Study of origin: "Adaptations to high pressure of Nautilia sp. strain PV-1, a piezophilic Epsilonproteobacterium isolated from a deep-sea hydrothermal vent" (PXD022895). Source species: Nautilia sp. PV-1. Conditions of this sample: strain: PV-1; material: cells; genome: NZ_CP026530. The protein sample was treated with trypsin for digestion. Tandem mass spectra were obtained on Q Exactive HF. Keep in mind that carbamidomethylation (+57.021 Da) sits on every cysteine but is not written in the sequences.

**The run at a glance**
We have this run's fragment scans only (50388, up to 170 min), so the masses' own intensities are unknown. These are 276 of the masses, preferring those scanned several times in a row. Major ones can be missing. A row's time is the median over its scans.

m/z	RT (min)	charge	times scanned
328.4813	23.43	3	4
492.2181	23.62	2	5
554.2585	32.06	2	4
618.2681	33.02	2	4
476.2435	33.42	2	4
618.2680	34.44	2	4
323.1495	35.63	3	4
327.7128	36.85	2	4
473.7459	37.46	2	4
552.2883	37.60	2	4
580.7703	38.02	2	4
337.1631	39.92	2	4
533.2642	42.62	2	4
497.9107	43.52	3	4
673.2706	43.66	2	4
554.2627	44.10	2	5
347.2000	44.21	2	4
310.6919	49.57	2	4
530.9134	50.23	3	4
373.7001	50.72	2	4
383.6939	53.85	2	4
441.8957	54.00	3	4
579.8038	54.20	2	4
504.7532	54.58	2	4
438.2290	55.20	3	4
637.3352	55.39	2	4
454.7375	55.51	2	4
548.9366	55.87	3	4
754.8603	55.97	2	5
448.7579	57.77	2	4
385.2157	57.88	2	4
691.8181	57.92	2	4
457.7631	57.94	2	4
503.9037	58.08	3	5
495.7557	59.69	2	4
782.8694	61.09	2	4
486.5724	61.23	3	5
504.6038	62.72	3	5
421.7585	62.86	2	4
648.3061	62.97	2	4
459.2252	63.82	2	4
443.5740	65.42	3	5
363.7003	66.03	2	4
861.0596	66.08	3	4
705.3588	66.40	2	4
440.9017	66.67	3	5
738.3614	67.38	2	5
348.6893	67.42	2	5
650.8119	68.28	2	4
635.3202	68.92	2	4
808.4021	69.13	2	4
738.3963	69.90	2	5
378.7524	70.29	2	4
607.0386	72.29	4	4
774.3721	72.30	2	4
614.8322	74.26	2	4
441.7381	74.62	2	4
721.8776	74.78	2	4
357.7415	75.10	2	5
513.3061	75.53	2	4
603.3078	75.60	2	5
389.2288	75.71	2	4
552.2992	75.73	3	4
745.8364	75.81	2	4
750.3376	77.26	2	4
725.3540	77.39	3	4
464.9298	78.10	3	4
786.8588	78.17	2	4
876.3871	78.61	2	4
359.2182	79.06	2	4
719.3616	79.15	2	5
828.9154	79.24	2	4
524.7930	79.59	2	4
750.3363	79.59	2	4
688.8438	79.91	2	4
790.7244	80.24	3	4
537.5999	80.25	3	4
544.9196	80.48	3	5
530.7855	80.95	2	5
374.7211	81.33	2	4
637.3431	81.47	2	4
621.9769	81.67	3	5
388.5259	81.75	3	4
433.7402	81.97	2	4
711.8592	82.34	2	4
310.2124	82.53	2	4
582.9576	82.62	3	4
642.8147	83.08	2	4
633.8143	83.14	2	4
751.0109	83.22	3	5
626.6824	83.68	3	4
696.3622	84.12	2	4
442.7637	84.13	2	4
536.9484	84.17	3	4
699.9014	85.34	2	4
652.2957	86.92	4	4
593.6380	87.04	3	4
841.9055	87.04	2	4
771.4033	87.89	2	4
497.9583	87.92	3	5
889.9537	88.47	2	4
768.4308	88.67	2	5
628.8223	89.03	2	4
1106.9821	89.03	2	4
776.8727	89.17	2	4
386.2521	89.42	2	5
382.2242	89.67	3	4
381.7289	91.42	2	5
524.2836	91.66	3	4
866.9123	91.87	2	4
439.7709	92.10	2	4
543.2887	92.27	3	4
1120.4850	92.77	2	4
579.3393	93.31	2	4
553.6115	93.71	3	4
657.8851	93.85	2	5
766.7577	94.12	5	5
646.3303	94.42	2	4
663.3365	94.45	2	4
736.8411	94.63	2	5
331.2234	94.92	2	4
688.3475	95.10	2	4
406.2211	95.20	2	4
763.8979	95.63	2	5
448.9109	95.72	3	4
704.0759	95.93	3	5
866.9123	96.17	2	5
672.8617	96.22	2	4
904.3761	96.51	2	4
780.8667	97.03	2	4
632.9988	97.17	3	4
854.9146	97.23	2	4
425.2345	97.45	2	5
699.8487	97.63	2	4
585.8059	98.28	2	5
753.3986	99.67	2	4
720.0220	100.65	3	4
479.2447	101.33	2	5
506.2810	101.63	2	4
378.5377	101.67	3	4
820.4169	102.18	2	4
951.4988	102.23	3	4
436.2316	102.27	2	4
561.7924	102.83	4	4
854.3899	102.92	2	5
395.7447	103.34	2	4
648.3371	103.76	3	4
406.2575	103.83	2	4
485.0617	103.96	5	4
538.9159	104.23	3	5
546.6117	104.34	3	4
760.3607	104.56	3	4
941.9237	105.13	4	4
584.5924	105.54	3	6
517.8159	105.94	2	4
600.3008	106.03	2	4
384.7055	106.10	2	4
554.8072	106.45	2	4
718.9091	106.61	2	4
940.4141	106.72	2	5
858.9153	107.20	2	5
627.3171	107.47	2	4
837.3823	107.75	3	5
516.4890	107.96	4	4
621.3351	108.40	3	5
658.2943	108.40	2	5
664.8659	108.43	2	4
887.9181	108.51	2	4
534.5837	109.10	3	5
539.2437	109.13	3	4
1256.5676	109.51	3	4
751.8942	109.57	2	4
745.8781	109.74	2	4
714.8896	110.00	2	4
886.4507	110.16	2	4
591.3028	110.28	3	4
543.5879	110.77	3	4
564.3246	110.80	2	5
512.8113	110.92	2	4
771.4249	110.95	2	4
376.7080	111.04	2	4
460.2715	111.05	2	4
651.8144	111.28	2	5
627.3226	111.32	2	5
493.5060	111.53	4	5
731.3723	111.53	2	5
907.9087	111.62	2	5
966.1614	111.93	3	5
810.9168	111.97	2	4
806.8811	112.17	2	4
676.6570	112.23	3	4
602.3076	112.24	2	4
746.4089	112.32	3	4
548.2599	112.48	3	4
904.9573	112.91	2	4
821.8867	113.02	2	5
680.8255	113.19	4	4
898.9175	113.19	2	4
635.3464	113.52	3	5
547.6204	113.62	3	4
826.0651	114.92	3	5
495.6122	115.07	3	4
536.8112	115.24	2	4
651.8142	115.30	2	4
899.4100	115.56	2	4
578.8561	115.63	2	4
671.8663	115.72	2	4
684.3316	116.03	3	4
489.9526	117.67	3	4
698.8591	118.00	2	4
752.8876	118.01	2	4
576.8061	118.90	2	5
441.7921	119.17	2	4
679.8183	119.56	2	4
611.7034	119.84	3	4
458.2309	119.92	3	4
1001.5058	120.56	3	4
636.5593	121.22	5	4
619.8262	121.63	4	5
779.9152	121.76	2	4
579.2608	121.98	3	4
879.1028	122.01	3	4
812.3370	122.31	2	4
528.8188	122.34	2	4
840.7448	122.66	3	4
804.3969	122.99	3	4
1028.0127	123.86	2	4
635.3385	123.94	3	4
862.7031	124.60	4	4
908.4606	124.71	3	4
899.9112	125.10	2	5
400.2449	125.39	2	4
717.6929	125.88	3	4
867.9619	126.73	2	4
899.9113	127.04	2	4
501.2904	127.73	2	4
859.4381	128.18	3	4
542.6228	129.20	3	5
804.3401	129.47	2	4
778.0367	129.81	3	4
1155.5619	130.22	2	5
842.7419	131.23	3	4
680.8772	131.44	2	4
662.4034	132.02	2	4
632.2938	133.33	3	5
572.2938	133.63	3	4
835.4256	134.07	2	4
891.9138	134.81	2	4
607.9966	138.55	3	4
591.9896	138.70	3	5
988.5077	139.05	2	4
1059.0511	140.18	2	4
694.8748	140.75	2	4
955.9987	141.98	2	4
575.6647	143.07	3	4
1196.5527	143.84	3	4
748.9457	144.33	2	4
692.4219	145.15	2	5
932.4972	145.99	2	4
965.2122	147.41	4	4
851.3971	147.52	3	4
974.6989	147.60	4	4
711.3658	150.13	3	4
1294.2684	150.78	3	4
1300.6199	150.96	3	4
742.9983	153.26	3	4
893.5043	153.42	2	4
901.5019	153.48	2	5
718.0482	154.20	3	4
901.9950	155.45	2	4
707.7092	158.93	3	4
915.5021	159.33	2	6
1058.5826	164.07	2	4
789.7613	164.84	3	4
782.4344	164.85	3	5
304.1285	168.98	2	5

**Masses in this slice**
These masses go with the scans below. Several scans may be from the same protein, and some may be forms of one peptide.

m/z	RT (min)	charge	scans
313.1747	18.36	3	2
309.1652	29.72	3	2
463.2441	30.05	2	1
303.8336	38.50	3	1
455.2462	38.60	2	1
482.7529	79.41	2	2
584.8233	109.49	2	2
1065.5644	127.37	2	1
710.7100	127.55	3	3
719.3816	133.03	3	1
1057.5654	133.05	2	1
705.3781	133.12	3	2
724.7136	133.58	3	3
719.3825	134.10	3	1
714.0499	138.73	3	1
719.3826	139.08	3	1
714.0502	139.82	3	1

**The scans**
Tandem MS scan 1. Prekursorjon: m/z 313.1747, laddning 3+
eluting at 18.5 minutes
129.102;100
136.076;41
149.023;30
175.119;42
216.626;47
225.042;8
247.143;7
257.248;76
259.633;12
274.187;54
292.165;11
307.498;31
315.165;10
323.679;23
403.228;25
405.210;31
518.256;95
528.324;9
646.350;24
Ion assignments: y4+ (518.256) | y2+ (274.187) | y1+ (175.119) | immonium Y (136.076) | precursor-NH3+++ (307.498) | y6++ (405.210) | y3+ (403.228) | y5+ (646.350) | y5++ (323.679) | y4++ (259.633) | b2+ (292.165) | y5-NH3++ (315.165)
Suggested sequence: KYKDEVR (confident)

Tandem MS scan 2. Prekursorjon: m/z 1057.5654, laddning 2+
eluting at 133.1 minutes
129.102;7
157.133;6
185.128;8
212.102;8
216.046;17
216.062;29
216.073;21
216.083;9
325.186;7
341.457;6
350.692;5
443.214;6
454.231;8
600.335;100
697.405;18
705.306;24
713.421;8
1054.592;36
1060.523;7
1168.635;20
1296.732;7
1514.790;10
Ion assignments: y5+ (600.335) | y9+ (1054.592) | b6+ (705.306) | y10+ (1168.635) | b13+ (1514.790) | y6+ (713.421) | int PNIE (454.231) | int NP (212.102) | b2+ (185.128) | b9+ (1060.523) | int IPN (325.186) | y1-H2O+ (129.102) | y11+ (1296.732) | b4+ (443.214) | a2+ (157.133)
Suggested sequence: LAEEFDIKNPMLIPNIEK (probable)

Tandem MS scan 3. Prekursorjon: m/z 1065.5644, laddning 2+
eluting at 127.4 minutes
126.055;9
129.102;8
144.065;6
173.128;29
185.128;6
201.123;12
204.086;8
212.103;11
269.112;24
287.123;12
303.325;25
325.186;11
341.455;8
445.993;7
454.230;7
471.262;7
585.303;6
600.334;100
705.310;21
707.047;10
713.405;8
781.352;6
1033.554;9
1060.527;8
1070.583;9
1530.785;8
Relative to scan 2, the neutral mass is about 16.00 Da heavier. Shared peaks include that scan's b2+, b6+, b9+ and y5+. Moved by the same mass: that scan's b13+ to 1530.785, y9+ to 1070.583.
Ion assignments: y5+ (600.334) | b6+ (705.310) | int IPN (325.186) | int NP (212.103) | y9+ (1070.583) | precursor-CH4SO++ (1033.554) | y1-H2O+ (129.102) | b9+ (1060.527) | b13+ (1530.785) | int PNIE (454.230) | int PM(+15.99)LI (471.262) | b2+ (185.128)
Suggested sequence: LAEEFDIKNPM(+15.99)LIPNIEK (probable)

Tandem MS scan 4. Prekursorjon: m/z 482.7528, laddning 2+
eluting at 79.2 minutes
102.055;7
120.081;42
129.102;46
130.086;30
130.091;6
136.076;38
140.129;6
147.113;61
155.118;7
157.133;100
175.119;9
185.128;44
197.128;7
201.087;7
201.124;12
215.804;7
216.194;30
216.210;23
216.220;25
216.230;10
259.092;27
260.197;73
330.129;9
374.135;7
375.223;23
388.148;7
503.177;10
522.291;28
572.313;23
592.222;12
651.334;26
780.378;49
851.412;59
Ion assignments: a2+ (157.133) | y2+ (260.197) | y1+ (147.113) | y7+ (851.412) | y6+ (780.378) | y1-H2O+ (129.102) | b2+ (185.128) | immonium F (120.081) | y1-NH3+ (130.086) | y4+ (522.291) | int EE (259.092) | y5+ (651.334) | y3+ (375.223) | int AEE (330.129) | immonium E (102.055) | int AE (201.087)
Suggested sequence: LAEEFDIK (confident)

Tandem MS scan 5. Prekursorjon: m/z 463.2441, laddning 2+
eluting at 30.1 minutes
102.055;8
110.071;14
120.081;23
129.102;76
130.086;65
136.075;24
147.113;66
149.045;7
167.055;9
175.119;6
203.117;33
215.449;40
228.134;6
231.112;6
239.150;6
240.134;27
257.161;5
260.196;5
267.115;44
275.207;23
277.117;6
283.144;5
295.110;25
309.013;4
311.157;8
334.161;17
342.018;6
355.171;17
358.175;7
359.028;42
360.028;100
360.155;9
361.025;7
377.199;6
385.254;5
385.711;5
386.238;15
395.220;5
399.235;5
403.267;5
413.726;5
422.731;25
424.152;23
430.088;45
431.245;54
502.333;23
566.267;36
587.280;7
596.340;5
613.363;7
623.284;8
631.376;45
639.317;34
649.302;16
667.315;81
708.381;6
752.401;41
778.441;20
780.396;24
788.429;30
Ion assignments: y1-H2O+ (129.102) | y1+ (147.113) | y1-NH3+ (130.086) | precursor-CH4SO++ (431.245) | y5+ (631.376) | a2+ (267.115) | b2+ (295.110) | y4+ (502.333) | b3+ (424.152) | immonium F (120.081) | y2+ (275.207) | y6+ (778.441) | y3-NH3+ (386.238) | b3-CH4SO+ (360.155) | immonium E (102.055) | b5-CH4SO+ (587.280) | y5-H2O+ (613.363) | b2-CH4SO+ (231.112) | y3-H2O+ (385.254) | y3+ (403.267)
Suggested sequence: M(+15.99)FEVQKK (confident)

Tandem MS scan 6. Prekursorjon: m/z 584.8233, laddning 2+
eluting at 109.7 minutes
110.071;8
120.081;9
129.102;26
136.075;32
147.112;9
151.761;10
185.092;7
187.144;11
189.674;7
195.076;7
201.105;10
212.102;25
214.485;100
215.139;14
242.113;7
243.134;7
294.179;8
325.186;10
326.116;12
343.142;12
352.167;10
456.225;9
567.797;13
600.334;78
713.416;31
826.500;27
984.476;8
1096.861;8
Ion assignments: y5+ (600.334) | y6+ (713.416) | y7+ (826.500) | y1-H2O+ (129.102) | b2+ (212.102) | int IE-CO (215.139) | b3-NH3+ (326.116) | b3+ (343.142) | int IPN (325.186) | b4+ (456.225) | y1+ (147.112) | b2-NH3+ (195.076) | int IE (243.134)
Suggested sequence: NPMLIPNIEK (confident)

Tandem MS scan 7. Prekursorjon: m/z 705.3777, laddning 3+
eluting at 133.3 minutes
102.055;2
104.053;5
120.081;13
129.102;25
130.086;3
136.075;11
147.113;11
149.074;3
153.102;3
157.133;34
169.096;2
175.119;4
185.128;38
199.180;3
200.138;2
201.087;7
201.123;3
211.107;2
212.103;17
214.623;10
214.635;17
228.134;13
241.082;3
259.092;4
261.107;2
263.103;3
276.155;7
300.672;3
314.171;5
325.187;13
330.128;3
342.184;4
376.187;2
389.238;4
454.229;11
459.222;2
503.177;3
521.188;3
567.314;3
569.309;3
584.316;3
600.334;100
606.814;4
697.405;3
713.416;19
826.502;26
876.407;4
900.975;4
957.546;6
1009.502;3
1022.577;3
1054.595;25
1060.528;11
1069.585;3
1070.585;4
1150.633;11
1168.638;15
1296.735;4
Same neutral mass as scan 2, in a different charge state and at about the same time. The peaks in common include that scan's b2+, b9+, y5+, y6+, y9+, y10+ and y11+.
Ion assignments: y5+ (600.334) | b2+ (185.128) | a2+ (157.133) | y7+ (826.502) | y1-H2O+ (129.102) | y9+ (1054.595) | y6+ (713.416) | int NP (212.103) | y10+ (1168.638) | immonium F (120.081) | int IPN (325.187) | int NI (228.134) | y1+ (147.113) | b9+ (1060.528) | int PNIE (454.229) | y10-H2O+ (1150.633) | int AE (201.087) | y2+ (276.155) | y8+ (957.546) | immonium M (104.053) | b3+ (314.171) | int EE (259.092) | y11+ (1296.735) | y3+ (389.238) | y15++ (900.975) | int PML (342.184) | y1-NH3+ (130.086) | int EEFD (521.188) | int AEE (330.128) | y5++ (300.672) | int FD (263.103) | int EE-H2O (241.082) | int NI-CO (200.138) | int FDI (376.187) | immonium E (102.055)
Suggested sequence: LAEEFDIKNPMLIPNIEK (confident)

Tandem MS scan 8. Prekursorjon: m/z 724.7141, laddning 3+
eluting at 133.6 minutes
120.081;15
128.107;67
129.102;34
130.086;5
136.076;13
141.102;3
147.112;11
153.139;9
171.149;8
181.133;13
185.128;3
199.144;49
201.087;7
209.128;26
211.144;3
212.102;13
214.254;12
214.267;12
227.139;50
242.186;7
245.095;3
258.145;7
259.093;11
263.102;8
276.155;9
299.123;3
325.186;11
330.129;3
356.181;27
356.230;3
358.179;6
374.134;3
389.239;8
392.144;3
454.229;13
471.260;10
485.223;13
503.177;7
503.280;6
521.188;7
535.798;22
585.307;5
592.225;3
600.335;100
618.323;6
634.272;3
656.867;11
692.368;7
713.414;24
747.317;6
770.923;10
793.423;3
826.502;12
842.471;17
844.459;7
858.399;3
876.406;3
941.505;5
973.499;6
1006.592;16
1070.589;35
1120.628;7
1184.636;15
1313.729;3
Relative to scan 3, this peptide measures about 42.01 Da heavier. Shared peaks include that scan's y5+ and y9+. Shifted by that mass: scan 3's b2+ to 227.139, b6+ to 747.317.
Ion assignments: y5+ (600.335) | a1+ (128.107) | b2+ (227.139) | a2+ (199.144) | y9+ (1070.589) | y1-H2O+ (129.102) | b3+ (356.181) | b2-H2O+ (209.128) | y6+ (713.414) | y9++ (535.798) | y9-CH4SO+ (1006.592) | y10+ (1184.636) | immonium F (120.081) | int PNIE (454.229) | b4+ (485.223) | int NP (212.102) | y7+ (826.502) | y1+ (147.112) | int EE (259.093) | y11++ (656.867) | int IPN (325.186) | int PM(+15.99)LI (471.260) | y13++ (770.923) | y2+ (276.155) | int FD (263.102) | y3+ (389.239) | int EEFD (521.188) | y10-CH4SO+ (1120.628) | y2-H2O+ (258.145) | int IK (242.186) | y14++ (844.459) | int AE (201.087) | y16++ (973.499) | y4+ (503.280) | b6+ (747.317) | int PM(+15.99)L (358.179) | y1-NH3+ (130.086) | y16-CH4SO++ (941.505) | int AEE (330.129) | int IKN (356.230) | int EFD-H2O (374.134) | int PM(+15.99) (245.095) | int IP (211.144) | int EFD (392.144)
Suggested sequence: (+42.01)-LAEEFDIKNPM(+15.99)LIPNIEK (probable)

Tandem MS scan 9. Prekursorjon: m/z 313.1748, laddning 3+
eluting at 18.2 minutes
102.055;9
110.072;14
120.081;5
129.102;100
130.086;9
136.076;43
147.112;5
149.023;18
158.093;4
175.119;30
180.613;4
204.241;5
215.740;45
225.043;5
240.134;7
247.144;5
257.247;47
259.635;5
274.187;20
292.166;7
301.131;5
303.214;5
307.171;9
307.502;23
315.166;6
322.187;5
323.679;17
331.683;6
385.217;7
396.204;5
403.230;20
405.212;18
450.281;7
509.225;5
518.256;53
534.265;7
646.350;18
Same precursor as scan 1 and at about the same time. Recurring here: scan 1's y1+, y2+, y3+, y4+, y4++, y5+, y5++ and y6++.
Ion assignments: y4+ (518.256) | immonium Y (136.076) | y1+ (175.119) | precursor-NH3+++ (307.502) | y2+ (274.187) | y3+ (403.230) | y5+ (646.350) | y6++ (405.212) | y5++ (323.679) | immonium E (102.055) | precursor-H2O+++ (307.171) | b2+ (292.166) | y3-H2O+ (385.217) | y5-NH3++ (315.166) | y6-H2O++ (396.204) | y4++ (259.635) | y1-NH3+ (158.093)
Suggested sequence: KYKDEVR (confident)

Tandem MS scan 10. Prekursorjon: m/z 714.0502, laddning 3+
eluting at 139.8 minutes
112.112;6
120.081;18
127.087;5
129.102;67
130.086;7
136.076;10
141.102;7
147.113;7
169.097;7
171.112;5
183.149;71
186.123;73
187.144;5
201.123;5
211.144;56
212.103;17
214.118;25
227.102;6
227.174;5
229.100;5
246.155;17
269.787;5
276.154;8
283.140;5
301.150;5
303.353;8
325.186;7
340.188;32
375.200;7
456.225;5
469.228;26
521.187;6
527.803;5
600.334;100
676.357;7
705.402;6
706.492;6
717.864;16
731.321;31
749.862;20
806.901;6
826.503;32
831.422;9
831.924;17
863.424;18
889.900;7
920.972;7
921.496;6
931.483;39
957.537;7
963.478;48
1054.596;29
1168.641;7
Against scan 2, the neutral mass is about 26.01 Da heavier. The peaks in common include that scan's y5+, y9+ and y10+. Shifted by that mass: that scan's b2+ to 211.144, b4+ to 469.228, b6+ to 731.321.
Ion assignments: y5+ (600.334) | a2+ (183.149) | y1-H2O+ (129.102) | b2+ (211.144) | y7+ (826.503) | b3+ (340.188) | b6+ (731.321) | y9+ (1054.596) | b4+ (469.228) | immonium F (120.081) | int NP (212.103) | y2+ (276.154) | y1+ (147.113) | y8+ (957.537) | y10+ (1168.641) | y1-NH3+ (130.086) | int IPN (325.186) | int EEFD (521.187) | a1+ (112.112) | y12++ (705.402) | y9++ (527.803) | int NPML (456.225) | int LI (227.174) | int PM (229.100)
Suggested sequence: (+26.02)-LAEEFDIKNPMLIPNIEK (probable)

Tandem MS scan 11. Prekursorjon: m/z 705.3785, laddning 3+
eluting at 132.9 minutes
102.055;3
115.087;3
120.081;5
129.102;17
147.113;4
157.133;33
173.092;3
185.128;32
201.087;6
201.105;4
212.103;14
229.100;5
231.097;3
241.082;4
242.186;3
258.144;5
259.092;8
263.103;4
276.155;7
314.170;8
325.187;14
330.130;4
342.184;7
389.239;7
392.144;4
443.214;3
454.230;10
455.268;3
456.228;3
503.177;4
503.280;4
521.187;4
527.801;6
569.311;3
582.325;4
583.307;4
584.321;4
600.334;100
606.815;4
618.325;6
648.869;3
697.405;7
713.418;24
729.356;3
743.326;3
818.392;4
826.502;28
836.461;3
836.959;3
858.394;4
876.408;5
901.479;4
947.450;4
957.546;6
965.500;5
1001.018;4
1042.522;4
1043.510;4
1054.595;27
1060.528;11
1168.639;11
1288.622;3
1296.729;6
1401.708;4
The same precursor as scan 7 and at about the same time. Shared peaks include that scan's y3+, y5+, y6+, y7+, y8+, y9+, y10+ and y11+.
Ion assignments: y5+ (600.334) | a2+ (157.133) | b2+ (185.128) | y7+ (826.502) | y9+ (1054.595) | y6+ (713.418) | y1-H2O+ (129.102) | int NP (212.103) | int IPN (325.187) | y10+ (1168.639) | b9+ (1060.528) | int PNIE (454.230) | b3+ (314.170) | int EE (259.092) | y2+ (276.155) | int PML (342.184) | y3+ (389.239) | int AE (201.087) | y8+ (957.546) | y11+ (1296.729) | y9++ (527.801) | y2-H2O+ (258.144) | y16++ (965.500) | immonium F (120.081) | int PM (229.100) | b9-H2O+ (1042.522) | b12+ (1401.708) | y4+ (503.280) | y5-NH3+ (583.307) | int EFD (392.144) | int EE-H2O (241.082) | b9-NH3+ (1043.510) | b7+ (818.392) | int EEFD (521.187) | y5-H2O+ (582.325) | int AEE (330.130) | y17++ (1001.018) | int FD (263.103) | y1+ (147.113) | int PM-CO (201.105) | int NPML (456.228) | b11+ (1288.622) | y14++ 13C (836.959) | int EE-CO (231.097) | int PMLI (455.268) | immonium E (102.055) | int IK (242.186) | b4+ (443.214) | y11++ (648.869) | y14++ (836.461) | int AE-CO (173.092)
Suggested sequence: LAEEFDIKNPMLIPNIEK (confident)

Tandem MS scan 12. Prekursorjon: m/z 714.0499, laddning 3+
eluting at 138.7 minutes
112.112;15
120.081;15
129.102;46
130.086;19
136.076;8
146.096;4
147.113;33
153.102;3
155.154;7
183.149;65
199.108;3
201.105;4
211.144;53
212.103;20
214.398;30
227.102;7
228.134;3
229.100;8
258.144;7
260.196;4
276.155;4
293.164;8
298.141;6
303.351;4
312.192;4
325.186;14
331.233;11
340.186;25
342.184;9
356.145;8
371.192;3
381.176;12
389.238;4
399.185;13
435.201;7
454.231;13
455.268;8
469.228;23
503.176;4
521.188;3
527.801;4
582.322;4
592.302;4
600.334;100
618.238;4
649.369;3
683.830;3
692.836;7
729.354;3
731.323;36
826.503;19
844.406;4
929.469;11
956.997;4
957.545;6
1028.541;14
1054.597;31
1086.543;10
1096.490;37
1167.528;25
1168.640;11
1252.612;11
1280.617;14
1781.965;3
Same precursor as scan 10. Recurring here: scan 10's y1+, y2+, y5+, y7+, y8+, y9+, y9++ and y10+.
Ion assignments: y5+ (600.334) | a2+ (183.149) | b2+ (211.144) | y1-H2O+ (129.102) | b6+ (731.323) | y1+ (147.113) | y9+ (1054.597) | b3+ (340.186) | b4+ (469.228) | int NP (212.103) | y1-NH3+ (130.086) | y7+ (826.503) | a1+ (112.112) | immonium F (120.081) | int IPN (325.186) | int PNIE (454.231) | y10+ (1168.640) | b9+ (1086.543) | int PML (342.184) | int PM (229.100) | int PMLI (455.268) | y2-H2O+ (258.144) | y8+ (957.545) | b10++ (592.302) | int PM-CO (201.105) | a3+ (312.192) | y5-H2O+ (582.322) | y2+ (276.155) | y16-NH3++ (956.997) | b7+ (844.406) | y9++ (527.801) | y3+ (389.238) | int EEFD (521.188) | int NI (228.134)
Suggested sequence: (+26.02)-LAEEFDIKNPMLIPNIEK (probable)

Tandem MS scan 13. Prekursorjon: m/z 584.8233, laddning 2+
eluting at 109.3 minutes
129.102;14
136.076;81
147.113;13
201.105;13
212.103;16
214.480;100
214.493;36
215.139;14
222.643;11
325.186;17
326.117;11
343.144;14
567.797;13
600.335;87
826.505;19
Same precursor as scan 6 and at about the same time. Recurring here: scan 6's b2+, b3+, y1+, y5+ and y7+.
Ion assignments: y5+ (600.335) | y7+ (826.505) | int IPN (325.186) | b2+ (212.103) | b3+ (343.144) | y1-H2O+ (129.102) | y1+ (147.113) | b3-NH3+ (326.117)
Suggested sequence: NPMLIPNIEK (probable)

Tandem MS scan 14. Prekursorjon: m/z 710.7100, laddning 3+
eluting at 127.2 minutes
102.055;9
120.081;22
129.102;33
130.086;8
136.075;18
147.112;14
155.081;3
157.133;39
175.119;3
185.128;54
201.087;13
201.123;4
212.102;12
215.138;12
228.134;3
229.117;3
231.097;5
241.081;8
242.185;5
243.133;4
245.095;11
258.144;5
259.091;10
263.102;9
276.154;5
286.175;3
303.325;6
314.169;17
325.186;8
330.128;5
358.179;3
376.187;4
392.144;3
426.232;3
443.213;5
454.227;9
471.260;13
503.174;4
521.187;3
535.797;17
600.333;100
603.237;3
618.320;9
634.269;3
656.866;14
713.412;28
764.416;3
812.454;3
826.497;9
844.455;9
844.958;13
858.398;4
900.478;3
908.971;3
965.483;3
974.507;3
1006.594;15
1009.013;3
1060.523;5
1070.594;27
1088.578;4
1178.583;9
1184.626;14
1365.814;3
Same neutral mass as scan 3, at another charge and at about the same time. Shared peaks include scan 3's b2+, b9+, y5+ and y9+.
Ion assignments: y5+ (600.333) | b2+ (185.128) | a2+ (157.133) | y1-H2O+ (129.102) | y6+ (713.412) | y9+ (1070.594) | immonium F (120.081) | y9++ (535.797) | b3+ (314.169) | y9-CH4SO+ (1006.594) | y11++ (656.866) | y1+ (147.112) | y10+ (1184.626) | int PM(+15.99)LI (471.260) | y14++ 13C (844.958) | int AE (201.087) | int NP (212.102) | int IE-CO (215.138) | int PM(+15.99) (245.095) | int EE (259.091) | int FD (263.102) | int PNIE (454.227) | immonium E (102.055) | y14++ (844.455) | y7+ (826.497) | int IPN (325.186) | int EE-H2O (241.081) | y1-NH3+ (130.086) | int EE-CO (231.097) | int IK (242.185) | int AEE (330.128) | y2-H2O+ (258.144) | b4+ (443.213) | b9+ (1060.523) | y2+ (276.154) | int IE (243.133) | int DI-CO (201.123) | int FDI (376.187) | int PM(+15.99)L (358.179) | y17++ (1009.013) | int EEFD (521.187) | int NI (228.134) | y14-CH4SO++ (812.454) | y15++ (908.971) | int EFD (392.144) | a3+ (286.175) | int DI (229.117)
Suggested sequence: LAEEFDIKNPM(+15.99)LIPNIEK (confident)

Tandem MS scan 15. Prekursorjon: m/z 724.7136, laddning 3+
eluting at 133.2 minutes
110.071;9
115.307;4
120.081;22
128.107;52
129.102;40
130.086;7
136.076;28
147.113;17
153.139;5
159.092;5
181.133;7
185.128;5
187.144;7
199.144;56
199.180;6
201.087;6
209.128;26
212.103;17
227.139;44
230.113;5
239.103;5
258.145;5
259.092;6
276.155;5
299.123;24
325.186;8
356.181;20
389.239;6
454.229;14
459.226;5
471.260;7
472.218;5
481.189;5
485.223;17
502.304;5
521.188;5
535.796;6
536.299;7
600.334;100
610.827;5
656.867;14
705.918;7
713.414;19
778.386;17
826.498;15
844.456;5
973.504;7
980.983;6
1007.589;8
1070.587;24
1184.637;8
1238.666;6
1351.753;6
The same precursor as scan 8 and at about the same time. Recurring here: scan 8's y6+, y7+, y9+, y9++, y10+, y11++, y14++ and y16++.
Ion assignments: y5+ (600.334) | a2+ (199.144) | a1+ (128.107) | b2+ (227.139) | y1-H2O+ (129.102) | b2-H2O+ (209.128) | y9+ (1070.587) | immonium F (120.081) | b3+ (356.181) | y6+ (713.414) | int NP (212.103) | y1+ (147.113) | b4+ (485.223) | b13-NH3++ (778.386) | y7+ (826.498) | y11++ (656.867) | int PNIE (454.229) | y10+ (1184.637) | int IPN (325.186) | y9++ 13C (536.299) | int PM(+15.99)LI (471.260) | y1-NH3+ (130.086) | y16++ (973.504) | y9++ (535.796) | y3+ (389.239) | int EE (259.092) | int AE (201.087) | y2+ (276.155) | y14++ (844.456) | y2-H2O+ (258.145) | int NPM(+15.99)L (472.218) | int EEFD (521.188)
Suggested sequence: (+42.01)-LAEEFDIKNPM(+15.99)LIPNIEK (probable)

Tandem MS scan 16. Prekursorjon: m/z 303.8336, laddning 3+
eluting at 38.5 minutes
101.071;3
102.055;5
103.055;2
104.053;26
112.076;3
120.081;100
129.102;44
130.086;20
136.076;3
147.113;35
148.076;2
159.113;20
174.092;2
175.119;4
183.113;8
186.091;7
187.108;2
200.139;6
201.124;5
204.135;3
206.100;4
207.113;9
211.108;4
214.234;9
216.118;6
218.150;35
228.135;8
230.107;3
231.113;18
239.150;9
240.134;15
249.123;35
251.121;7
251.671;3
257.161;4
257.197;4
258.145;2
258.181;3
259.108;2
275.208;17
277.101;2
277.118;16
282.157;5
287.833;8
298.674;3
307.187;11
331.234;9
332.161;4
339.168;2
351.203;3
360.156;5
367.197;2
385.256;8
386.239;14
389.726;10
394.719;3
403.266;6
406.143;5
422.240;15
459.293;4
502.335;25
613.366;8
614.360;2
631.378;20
Compared with scan 5, the neutral mass is about 15.99 Da lighter. Shared peaks include scan 5's y1+, y2+, y3+, y4+ and y5+.
Ion assignments: immonium F (120.081) | y1-H2O+ (129.102) | y1+ (147.113) | int FE-CO (249.123) | immonium M (104.053) | y4+ (502.335) | y5+ (631.378) | y1-NH3+ (130.086) | y2+ (275.208) | int FE (277.118) | y3-NH3+ (386.239) | y5-H2O++ (307.187) | y6++ (389.726) | int VQ (228.135) | y3-H2O+ (385.256) | y5-H2O+ (613.366) | a2+ (251.121) | y3+ (403.266) | int VQ-CO (200.139) | immonium E (102.055) | y2-H2O+ (257.197) | int QK (257.161) | immonium Q (101.071) | y4++ (251.671) | y2-NH3+ (258.181) | int FE-H2O (259.108)
Suggested sequence: MFEVQKK (confident)

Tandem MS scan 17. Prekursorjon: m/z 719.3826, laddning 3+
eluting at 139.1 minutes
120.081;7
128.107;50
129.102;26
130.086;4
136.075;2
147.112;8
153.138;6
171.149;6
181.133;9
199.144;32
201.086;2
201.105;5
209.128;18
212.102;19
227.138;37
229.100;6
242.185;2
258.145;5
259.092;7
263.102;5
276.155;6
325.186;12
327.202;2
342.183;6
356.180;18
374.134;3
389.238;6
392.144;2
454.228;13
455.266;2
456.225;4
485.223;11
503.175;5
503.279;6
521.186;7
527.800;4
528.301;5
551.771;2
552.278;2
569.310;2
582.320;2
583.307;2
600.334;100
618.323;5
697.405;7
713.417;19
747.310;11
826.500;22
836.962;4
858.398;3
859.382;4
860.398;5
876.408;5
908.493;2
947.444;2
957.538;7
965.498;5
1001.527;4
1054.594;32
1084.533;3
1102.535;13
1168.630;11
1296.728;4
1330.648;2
Relative to scan 15, this peptide measures about 15.99 Da lighter. The peaks in common include scan 15's b3+, b4+, y1+, y2+, y3+, y5+, y6+ and y7+. Shifted by that mass, divided by the ion's charge: scan 15's y9+ to 1054.594, y9++ to 527.800, y10+ to 1168.630, y16++ to 965.498.
Ion assignments: y5+ (600.334) | a1+ (128.107) | b2+ (227.138) | y9+ (1054.594) | a2+ (199.144) | y1-H2O+ (129.102) | y7+ (826.500) | y6+ (713.417) | int NP (212.102) | b2-H2O+ (209.128) | b3+ (356.180) | int PNIE (454.228) | b9+ (1102.535) | int IPN (325.186) | y10+ (1168.630) | b4+ (485.223) | b6+ (747.310) | y1+ (147.112) | int EEFD (521.186) | y8+ (957.538) | immonium F (120.081) | int EE (259.092) | int PML (342.183) | int PM (229.100) | y2+ (276.155) | y4+ (503.279) | y3+ (389.238) | b7+ (860.398) | int PM-CO (201.105) | y9++ 13C (528.301) | y2-H2O+ (258.145) | int FD (263.102) | y16++ (965.498) | y11+ (1296.728) | int NPML (456.225) | y1-NH3+ (130.086) | y9++ (527.800) | int EFD-H2O (374.134) | b9-H2O+ (1084.533) | b9++ 13C (552.278) | int EFD (392.144) | b9++ (551.771) | int IK (242.185) | int PMLI (455.266) | int AE (201.086) | y5-NH3+ (583.307) | y5-H2O+ (582.320)
Suggested sequence: (+42.01)-LAEEFDIKNPMLIPNIEK (probable)

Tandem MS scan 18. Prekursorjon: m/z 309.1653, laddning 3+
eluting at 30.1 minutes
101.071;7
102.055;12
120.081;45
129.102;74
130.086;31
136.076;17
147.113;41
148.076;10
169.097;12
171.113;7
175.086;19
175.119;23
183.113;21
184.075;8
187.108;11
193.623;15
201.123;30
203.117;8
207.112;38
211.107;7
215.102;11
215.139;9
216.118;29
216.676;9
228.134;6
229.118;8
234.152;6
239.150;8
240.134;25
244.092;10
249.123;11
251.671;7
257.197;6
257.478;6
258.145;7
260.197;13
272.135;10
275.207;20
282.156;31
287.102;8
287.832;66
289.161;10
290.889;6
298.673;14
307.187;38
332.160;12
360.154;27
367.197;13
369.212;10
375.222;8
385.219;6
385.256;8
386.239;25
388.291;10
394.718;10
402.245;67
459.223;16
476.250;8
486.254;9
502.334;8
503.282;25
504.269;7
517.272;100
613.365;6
The same neutral mass as scan 5, at another charge and at about the same time. Shared peaks include scan 5's y1+, y2+ and y4+.
Ion assignments: y1-H2O+ (129.102) | precursor-CH4SO+++ (287.832) | immonium F (120.081) | y1+ (147.113) | y5-H2O++ (307.187) | y1-NH3+ (130.086) | b3-CH4SO+ (360.154) | y3-NH3+ (386.239) | y2+ (275.207) | b4-CH4SO+ (459.223) | y3-NH3++ (193.623) | immonium E (102.055) | y4+ (502.334) | y3-H2O+ (385.256) | y4++ (251.671) | immonium Q (101.071) | y2-H2O+ (257.197) | y5-H2O+ (613.365)
Suggested sequence: M(+15.99)FEVQKK (confident)

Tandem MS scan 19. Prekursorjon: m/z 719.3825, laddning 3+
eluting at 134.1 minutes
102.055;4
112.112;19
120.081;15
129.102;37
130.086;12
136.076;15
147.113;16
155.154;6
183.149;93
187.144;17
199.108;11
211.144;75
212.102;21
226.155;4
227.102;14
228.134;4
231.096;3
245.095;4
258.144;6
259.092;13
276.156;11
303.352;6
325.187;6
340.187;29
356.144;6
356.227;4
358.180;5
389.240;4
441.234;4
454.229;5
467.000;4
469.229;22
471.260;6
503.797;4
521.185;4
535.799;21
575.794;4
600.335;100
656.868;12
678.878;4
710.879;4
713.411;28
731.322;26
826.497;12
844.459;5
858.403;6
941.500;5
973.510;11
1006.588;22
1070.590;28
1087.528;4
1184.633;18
Compared with scan 10, the neutral mass is about 16.00 Da heavier. Shared peaks include that scan's b2+, b3+, b4+, b6+, y1+, y2+, y5+ and y7+. Shifted by that mass, divided by the ion's charge: that scan's y9+ to 1070.590, y9++ to 535.799, y10+ to 1184.633.
Ion assignments: y5+ (600.335) | a2+ (183.149) | b2+ (211.144) | y1-H2O+ (129.102) | b3+ (340.187) | y9+ (1070.590) | b6+ (731.322) | b4+ (469.229) | y9-CH4SO+ (1006.588) | int NP (212.102) | y9++ (535.799) | a1+ (112.112) | y10+ (1184.633) | y1+ (147.113) | immonium F (120.081) | int EE (259.092) | y1-NH3+ (130.086) | y11++ (656.868) | y7+ (826.497) | y2+ (276.156) | int IPN (325.187) | int PM(+15.99)LI (471.260) | y2-H2O+ (258.144) | y14++ (844.459) | int PNIE (454.229) | int PM(+15.99)L (358.180) | a4+ (441.234) | int EEFD (521.185) | y3+ (389.240) | int IKN (356.227) | int PM(+15.99) (245.095) | y9-CH4SO++ (503.797) | int NI (228.134) | immonium E (102.055) | int EE-CO (231.096)
Suggested sequence: (+26.02)-LAEEFDIKNPM(+15.99)LIPNIEK (probable)

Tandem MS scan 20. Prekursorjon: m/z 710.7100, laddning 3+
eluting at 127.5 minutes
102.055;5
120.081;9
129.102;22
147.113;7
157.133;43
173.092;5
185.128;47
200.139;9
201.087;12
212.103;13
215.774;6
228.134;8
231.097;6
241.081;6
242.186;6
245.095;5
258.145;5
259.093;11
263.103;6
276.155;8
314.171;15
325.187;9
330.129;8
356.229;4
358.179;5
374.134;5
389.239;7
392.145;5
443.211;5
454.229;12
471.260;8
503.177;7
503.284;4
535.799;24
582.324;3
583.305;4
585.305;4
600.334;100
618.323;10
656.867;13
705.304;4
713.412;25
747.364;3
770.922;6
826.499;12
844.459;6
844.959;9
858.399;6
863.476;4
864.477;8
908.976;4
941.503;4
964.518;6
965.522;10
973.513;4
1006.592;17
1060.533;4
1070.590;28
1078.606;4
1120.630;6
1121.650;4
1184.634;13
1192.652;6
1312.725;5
Same precursor as scan 14 and at about the same time. Recurring here: scan 14's y6+, y7+, y9+, y9++, y10+, y11++, y14++ and y15++.
Ion assignments: y5+ (600.334) | b2+ (185.128) | a2+ (157.133) | y9+ (1070.590) | y6+ (713.412) | y9++ (535.799) | y1-H2O+ (129.102) | y9-CH4SO+ (1006.592) | b3+ (314.171) | y10+ (1184.634) | y11++ (656.867) | int NP (212.103) | int AE (201.087) | int PNIE (454.229) | y7+ (826.499) | int EE (259.093) | int NI-CO (200.139) | int IPN (325.187) | immonium F (120.081) | y14++ 13C (844.959) | int AEE (330.129) | int NI (228.134) | int PM(+15.99)LI (471.260) | y2+ (276.155) | y3+ (389.239) | y1+ (147.113) | y10-CH4SO+ (1120.630) | int FD (263.103) | int EE-CO (231.097) | y13++ (770.922) | int IK (242.186) | y14++ (844.459) | int EE-H2O (241.081) | int PM(+15.99)L (358.179) | y2-H2O+ (258.145) | int EFD (392.145) | int AE-CO (173.092) | b4+ (443.211) | int EFD-H2O (374.134) | y11+ (1312.725) | int PM(+15.99) (245.095) | immonium E (102.055) | int IKN (356.229) | y15++ (908.976) | y5-NH3+ (583.305) | b6+ (705.304) | b9+ (1060.533) | y4+ (503.284) | y5-H2O+ (582.324)
Suggested sequence: LAEEFDIKNPM(+15.99)LIPNIEK (confident)

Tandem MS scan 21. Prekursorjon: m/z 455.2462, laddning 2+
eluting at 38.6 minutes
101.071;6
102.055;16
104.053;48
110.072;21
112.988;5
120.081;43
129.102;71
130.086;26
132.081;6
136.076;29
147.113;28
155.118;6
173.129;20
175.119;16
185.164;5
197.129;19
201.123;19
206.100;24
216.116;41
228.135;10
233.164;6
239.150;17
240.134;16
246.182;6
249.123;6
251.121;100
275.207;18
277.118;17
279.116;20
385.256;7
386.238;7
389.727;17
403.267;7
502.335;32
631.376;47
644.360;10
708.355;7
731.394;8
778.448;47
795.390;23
Same neutral mass as scan 16, at another charge and at about the same time. Shared peaks include scan 16's y1+, y2+, y3+, y4+, y5+ and y6++.
Ion assignments: a2+ (251.121) | y1-H2O+ (129.102) | immonium M (104.053) | y6+ (778.448) | y5+ (631.376) | immonium F (120.081) | y4+ (502.335) | y1+ (147.113) | y1-NH3+ (130.086) | b2+ (279.116) | y2+ (275.207) | int FE (277.118) | y6++ (389.727) | immonium E (102.055) | int VQ (228.135) | y3+ (403.267) | y3-NH3+ (386.238) | y3-H2O+ (385.256) | immonium Q (101.071) | int FE-CO (249.123)
Suggested sequence: MFEVQKK (confident)

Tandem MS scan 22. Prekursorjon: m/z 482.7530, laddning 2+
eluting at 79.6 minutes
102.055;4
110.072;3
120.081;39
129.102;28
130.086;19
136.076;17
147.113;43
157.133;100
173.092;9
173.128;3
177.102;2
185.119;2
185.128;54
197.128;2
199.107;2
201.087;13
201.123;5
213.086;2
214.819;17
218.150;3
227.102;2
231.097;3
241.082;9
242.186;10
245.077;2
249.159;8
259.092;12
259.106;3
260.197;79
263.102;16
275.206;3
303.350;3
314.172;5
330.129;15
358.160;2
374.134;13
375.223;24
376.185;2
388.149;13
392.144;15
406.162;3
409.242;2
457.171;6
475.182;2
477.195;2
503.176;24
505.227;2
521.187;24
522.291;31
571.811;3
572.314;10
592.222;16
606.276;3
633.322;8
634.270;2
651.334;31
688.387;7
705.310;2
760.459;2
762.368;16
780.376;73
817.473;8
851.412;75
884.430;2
The same precursor as scan 4 and at about the same time. Shared peaks include scan 4's b2+, y1+, y2+, y3+, y4+, y5+, y6+ and y7+.
Ion assignments: a2+ (157.133) | y2+ (260.197) | y7+ (851.412) | y6+ (780.376) | b2+ (185.128) | y1+ (147.113) | immonium F (120.081) | y5+ (651.334) | y4+ (522.291) | y1-H2O+ (129.102) | y3+ (375.223) | int EEFD (521.187) | y1-NH3+ (130.086) | y6-H2O+ (762.368) | int FD (263.102) | int AEE (330.129) | int EFD (392.144) | int EEF-H2O (388.149) | int EFD-H2O (374.134) | int AE (201.087) | int EE (259.092) | y2-H2O+ (242.186) | int EE-H2O (241.082) | int AE-CO (173.092) | y5-H2O+ (633.322) | b3+ (314.172) | immonium E (102.055) | int EE-CO (231.097) | int EEF (406.162) | int FDI (376.185) | int EFDI (505.227) | b6+ (705.310) | int AEEF (477.195)
Suggested sequence: LAEEFDIK (confident)

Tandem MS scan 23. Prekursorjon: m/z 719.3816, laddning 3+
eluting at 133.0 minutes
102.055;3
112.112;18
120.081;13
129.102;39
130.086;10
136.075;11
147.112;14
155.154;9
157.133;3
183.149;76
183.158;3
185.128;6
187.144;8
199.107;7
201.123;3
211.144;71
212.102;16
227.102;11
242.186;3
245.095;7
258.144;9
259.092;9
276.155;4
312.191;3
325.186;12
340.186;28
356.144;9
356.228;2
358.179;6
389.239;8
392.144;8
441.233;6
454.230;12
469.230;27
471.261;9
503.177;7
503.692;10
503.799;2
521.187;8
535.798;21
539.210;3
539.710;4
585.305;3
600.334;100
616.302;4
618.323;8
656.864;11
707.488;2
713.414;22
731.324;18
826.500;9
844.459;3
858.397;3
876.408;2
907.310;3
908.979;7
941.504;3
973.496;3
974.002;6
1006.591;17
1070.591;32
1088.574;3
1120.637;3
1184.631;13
Same precursor as scan 19. The peaks in common include scan 19's y3+, y5+, y7+, y9+, y9++, y10+, y11++ and y14++.
Ion assignments: y5+ (600.334) | a2+ (183.149) | b2+ (211.144) | y1-H2O+ (129.102) | y9+ (1070.591) | b3+ (340.186) | b4+ (469.230) | y6+ (713.414) | y9++ (535.798) | a1+ (112.112) | b6+ (731.324) | y9-CH4SO+ (1006.591) | int NP (212.102) | y1+ (147.112) | y10+ (1184.631) | immonium F (120.081) | int PNIE (454.230) | int IPN (325.186) | y11++ (656.864) | y1-NH3+ (130.086) | int PM(+15.99)LI (471.261) | int EE (259.092) | y2-H2O+ (258.144) | y7+ (826.500) | int EFD (392.144) | int EEFD (521.187) | y3+ (389.239) | y15++ (908.979) | int PM(+15.99) (245.095) | a4+ (441.233) | y16++ 13C (974.002) | int PM(+15.99)L (358.179) | y2+ (276.155) | b5+ (616.302) | y16++ (973.496) | y16-CH4SO++ (941.504) | y10-CH4SO+ (1120.637) | a3+ (312.191) | immonium E (102.055) | int IK (242.186) | y14++ (844.459) | y9-CH4SO++ (503.799) | int IKN (356.228)
Suggested sequence: (+26.02)-LAEEFDIKNPM(+15.99)LIPNIEK (probable)

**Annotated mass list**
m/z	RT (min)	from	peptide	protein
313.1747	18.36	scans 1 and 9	KYKDEVR	rplE
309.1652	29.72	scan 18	M(+15.99)FEVQKK	rplE
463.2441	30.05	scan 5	M(+15.99)FEVQKK	rplE
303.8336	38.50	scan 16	MFEVQKK	rplE
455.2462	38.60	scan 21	MFEVQKK	rplE
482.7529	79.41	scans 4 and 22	LAEEFDIK	rplE
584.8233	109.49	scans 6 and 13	NPMLIPNIEK	rplE
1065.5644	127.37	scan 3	LAEEFDIKNPM(+15.99)LIPNIEK	rplE
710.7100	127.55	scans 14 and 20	LAEEFDIKNPM(+15.99)LIPNIEK	rplE
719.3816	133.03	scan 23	(+26.02)-LAEEFDIKNPM(+15.99)LIPNIEK	rplE
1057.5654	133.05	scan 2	LAEEFDIKNPMLIPNIEK	rplE
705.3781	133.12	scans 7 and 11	LAEEFDIKNPMLIPNIEK	rplE
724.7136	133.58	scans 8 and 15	(+42.01)-LAEEFDIKNPM(+15.99)LIPNIEK	rplE
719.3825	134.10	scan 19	(+26.02)-LAEEFDIKNPM(+15.99)LIPNIEK	rplE
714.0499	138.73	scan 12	(+26.02)-LAEEFDIKNPMLIPNIEK	rplE
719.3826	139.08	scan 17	(+42.01)-LAEEFDIKNPMLIPNIEK	rplE
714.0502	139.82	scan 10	(+26.02)-LAEEFDIKNPMLIPNIEK	rplE

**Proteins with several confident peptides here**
- Scans 1, 2, 3, 4, 5, 6, 7, 8, 9, 10, 11, 12, 13, 14, 15, 16, 17, 18, 19, 20, 21, 22 and 23: 5 peptides of Large ribosomal subunit protein uL5 (rplE, B9L6M1, Nautilia profundicola). These scans cover residues 1-13 and 16-33 of its 181 residues.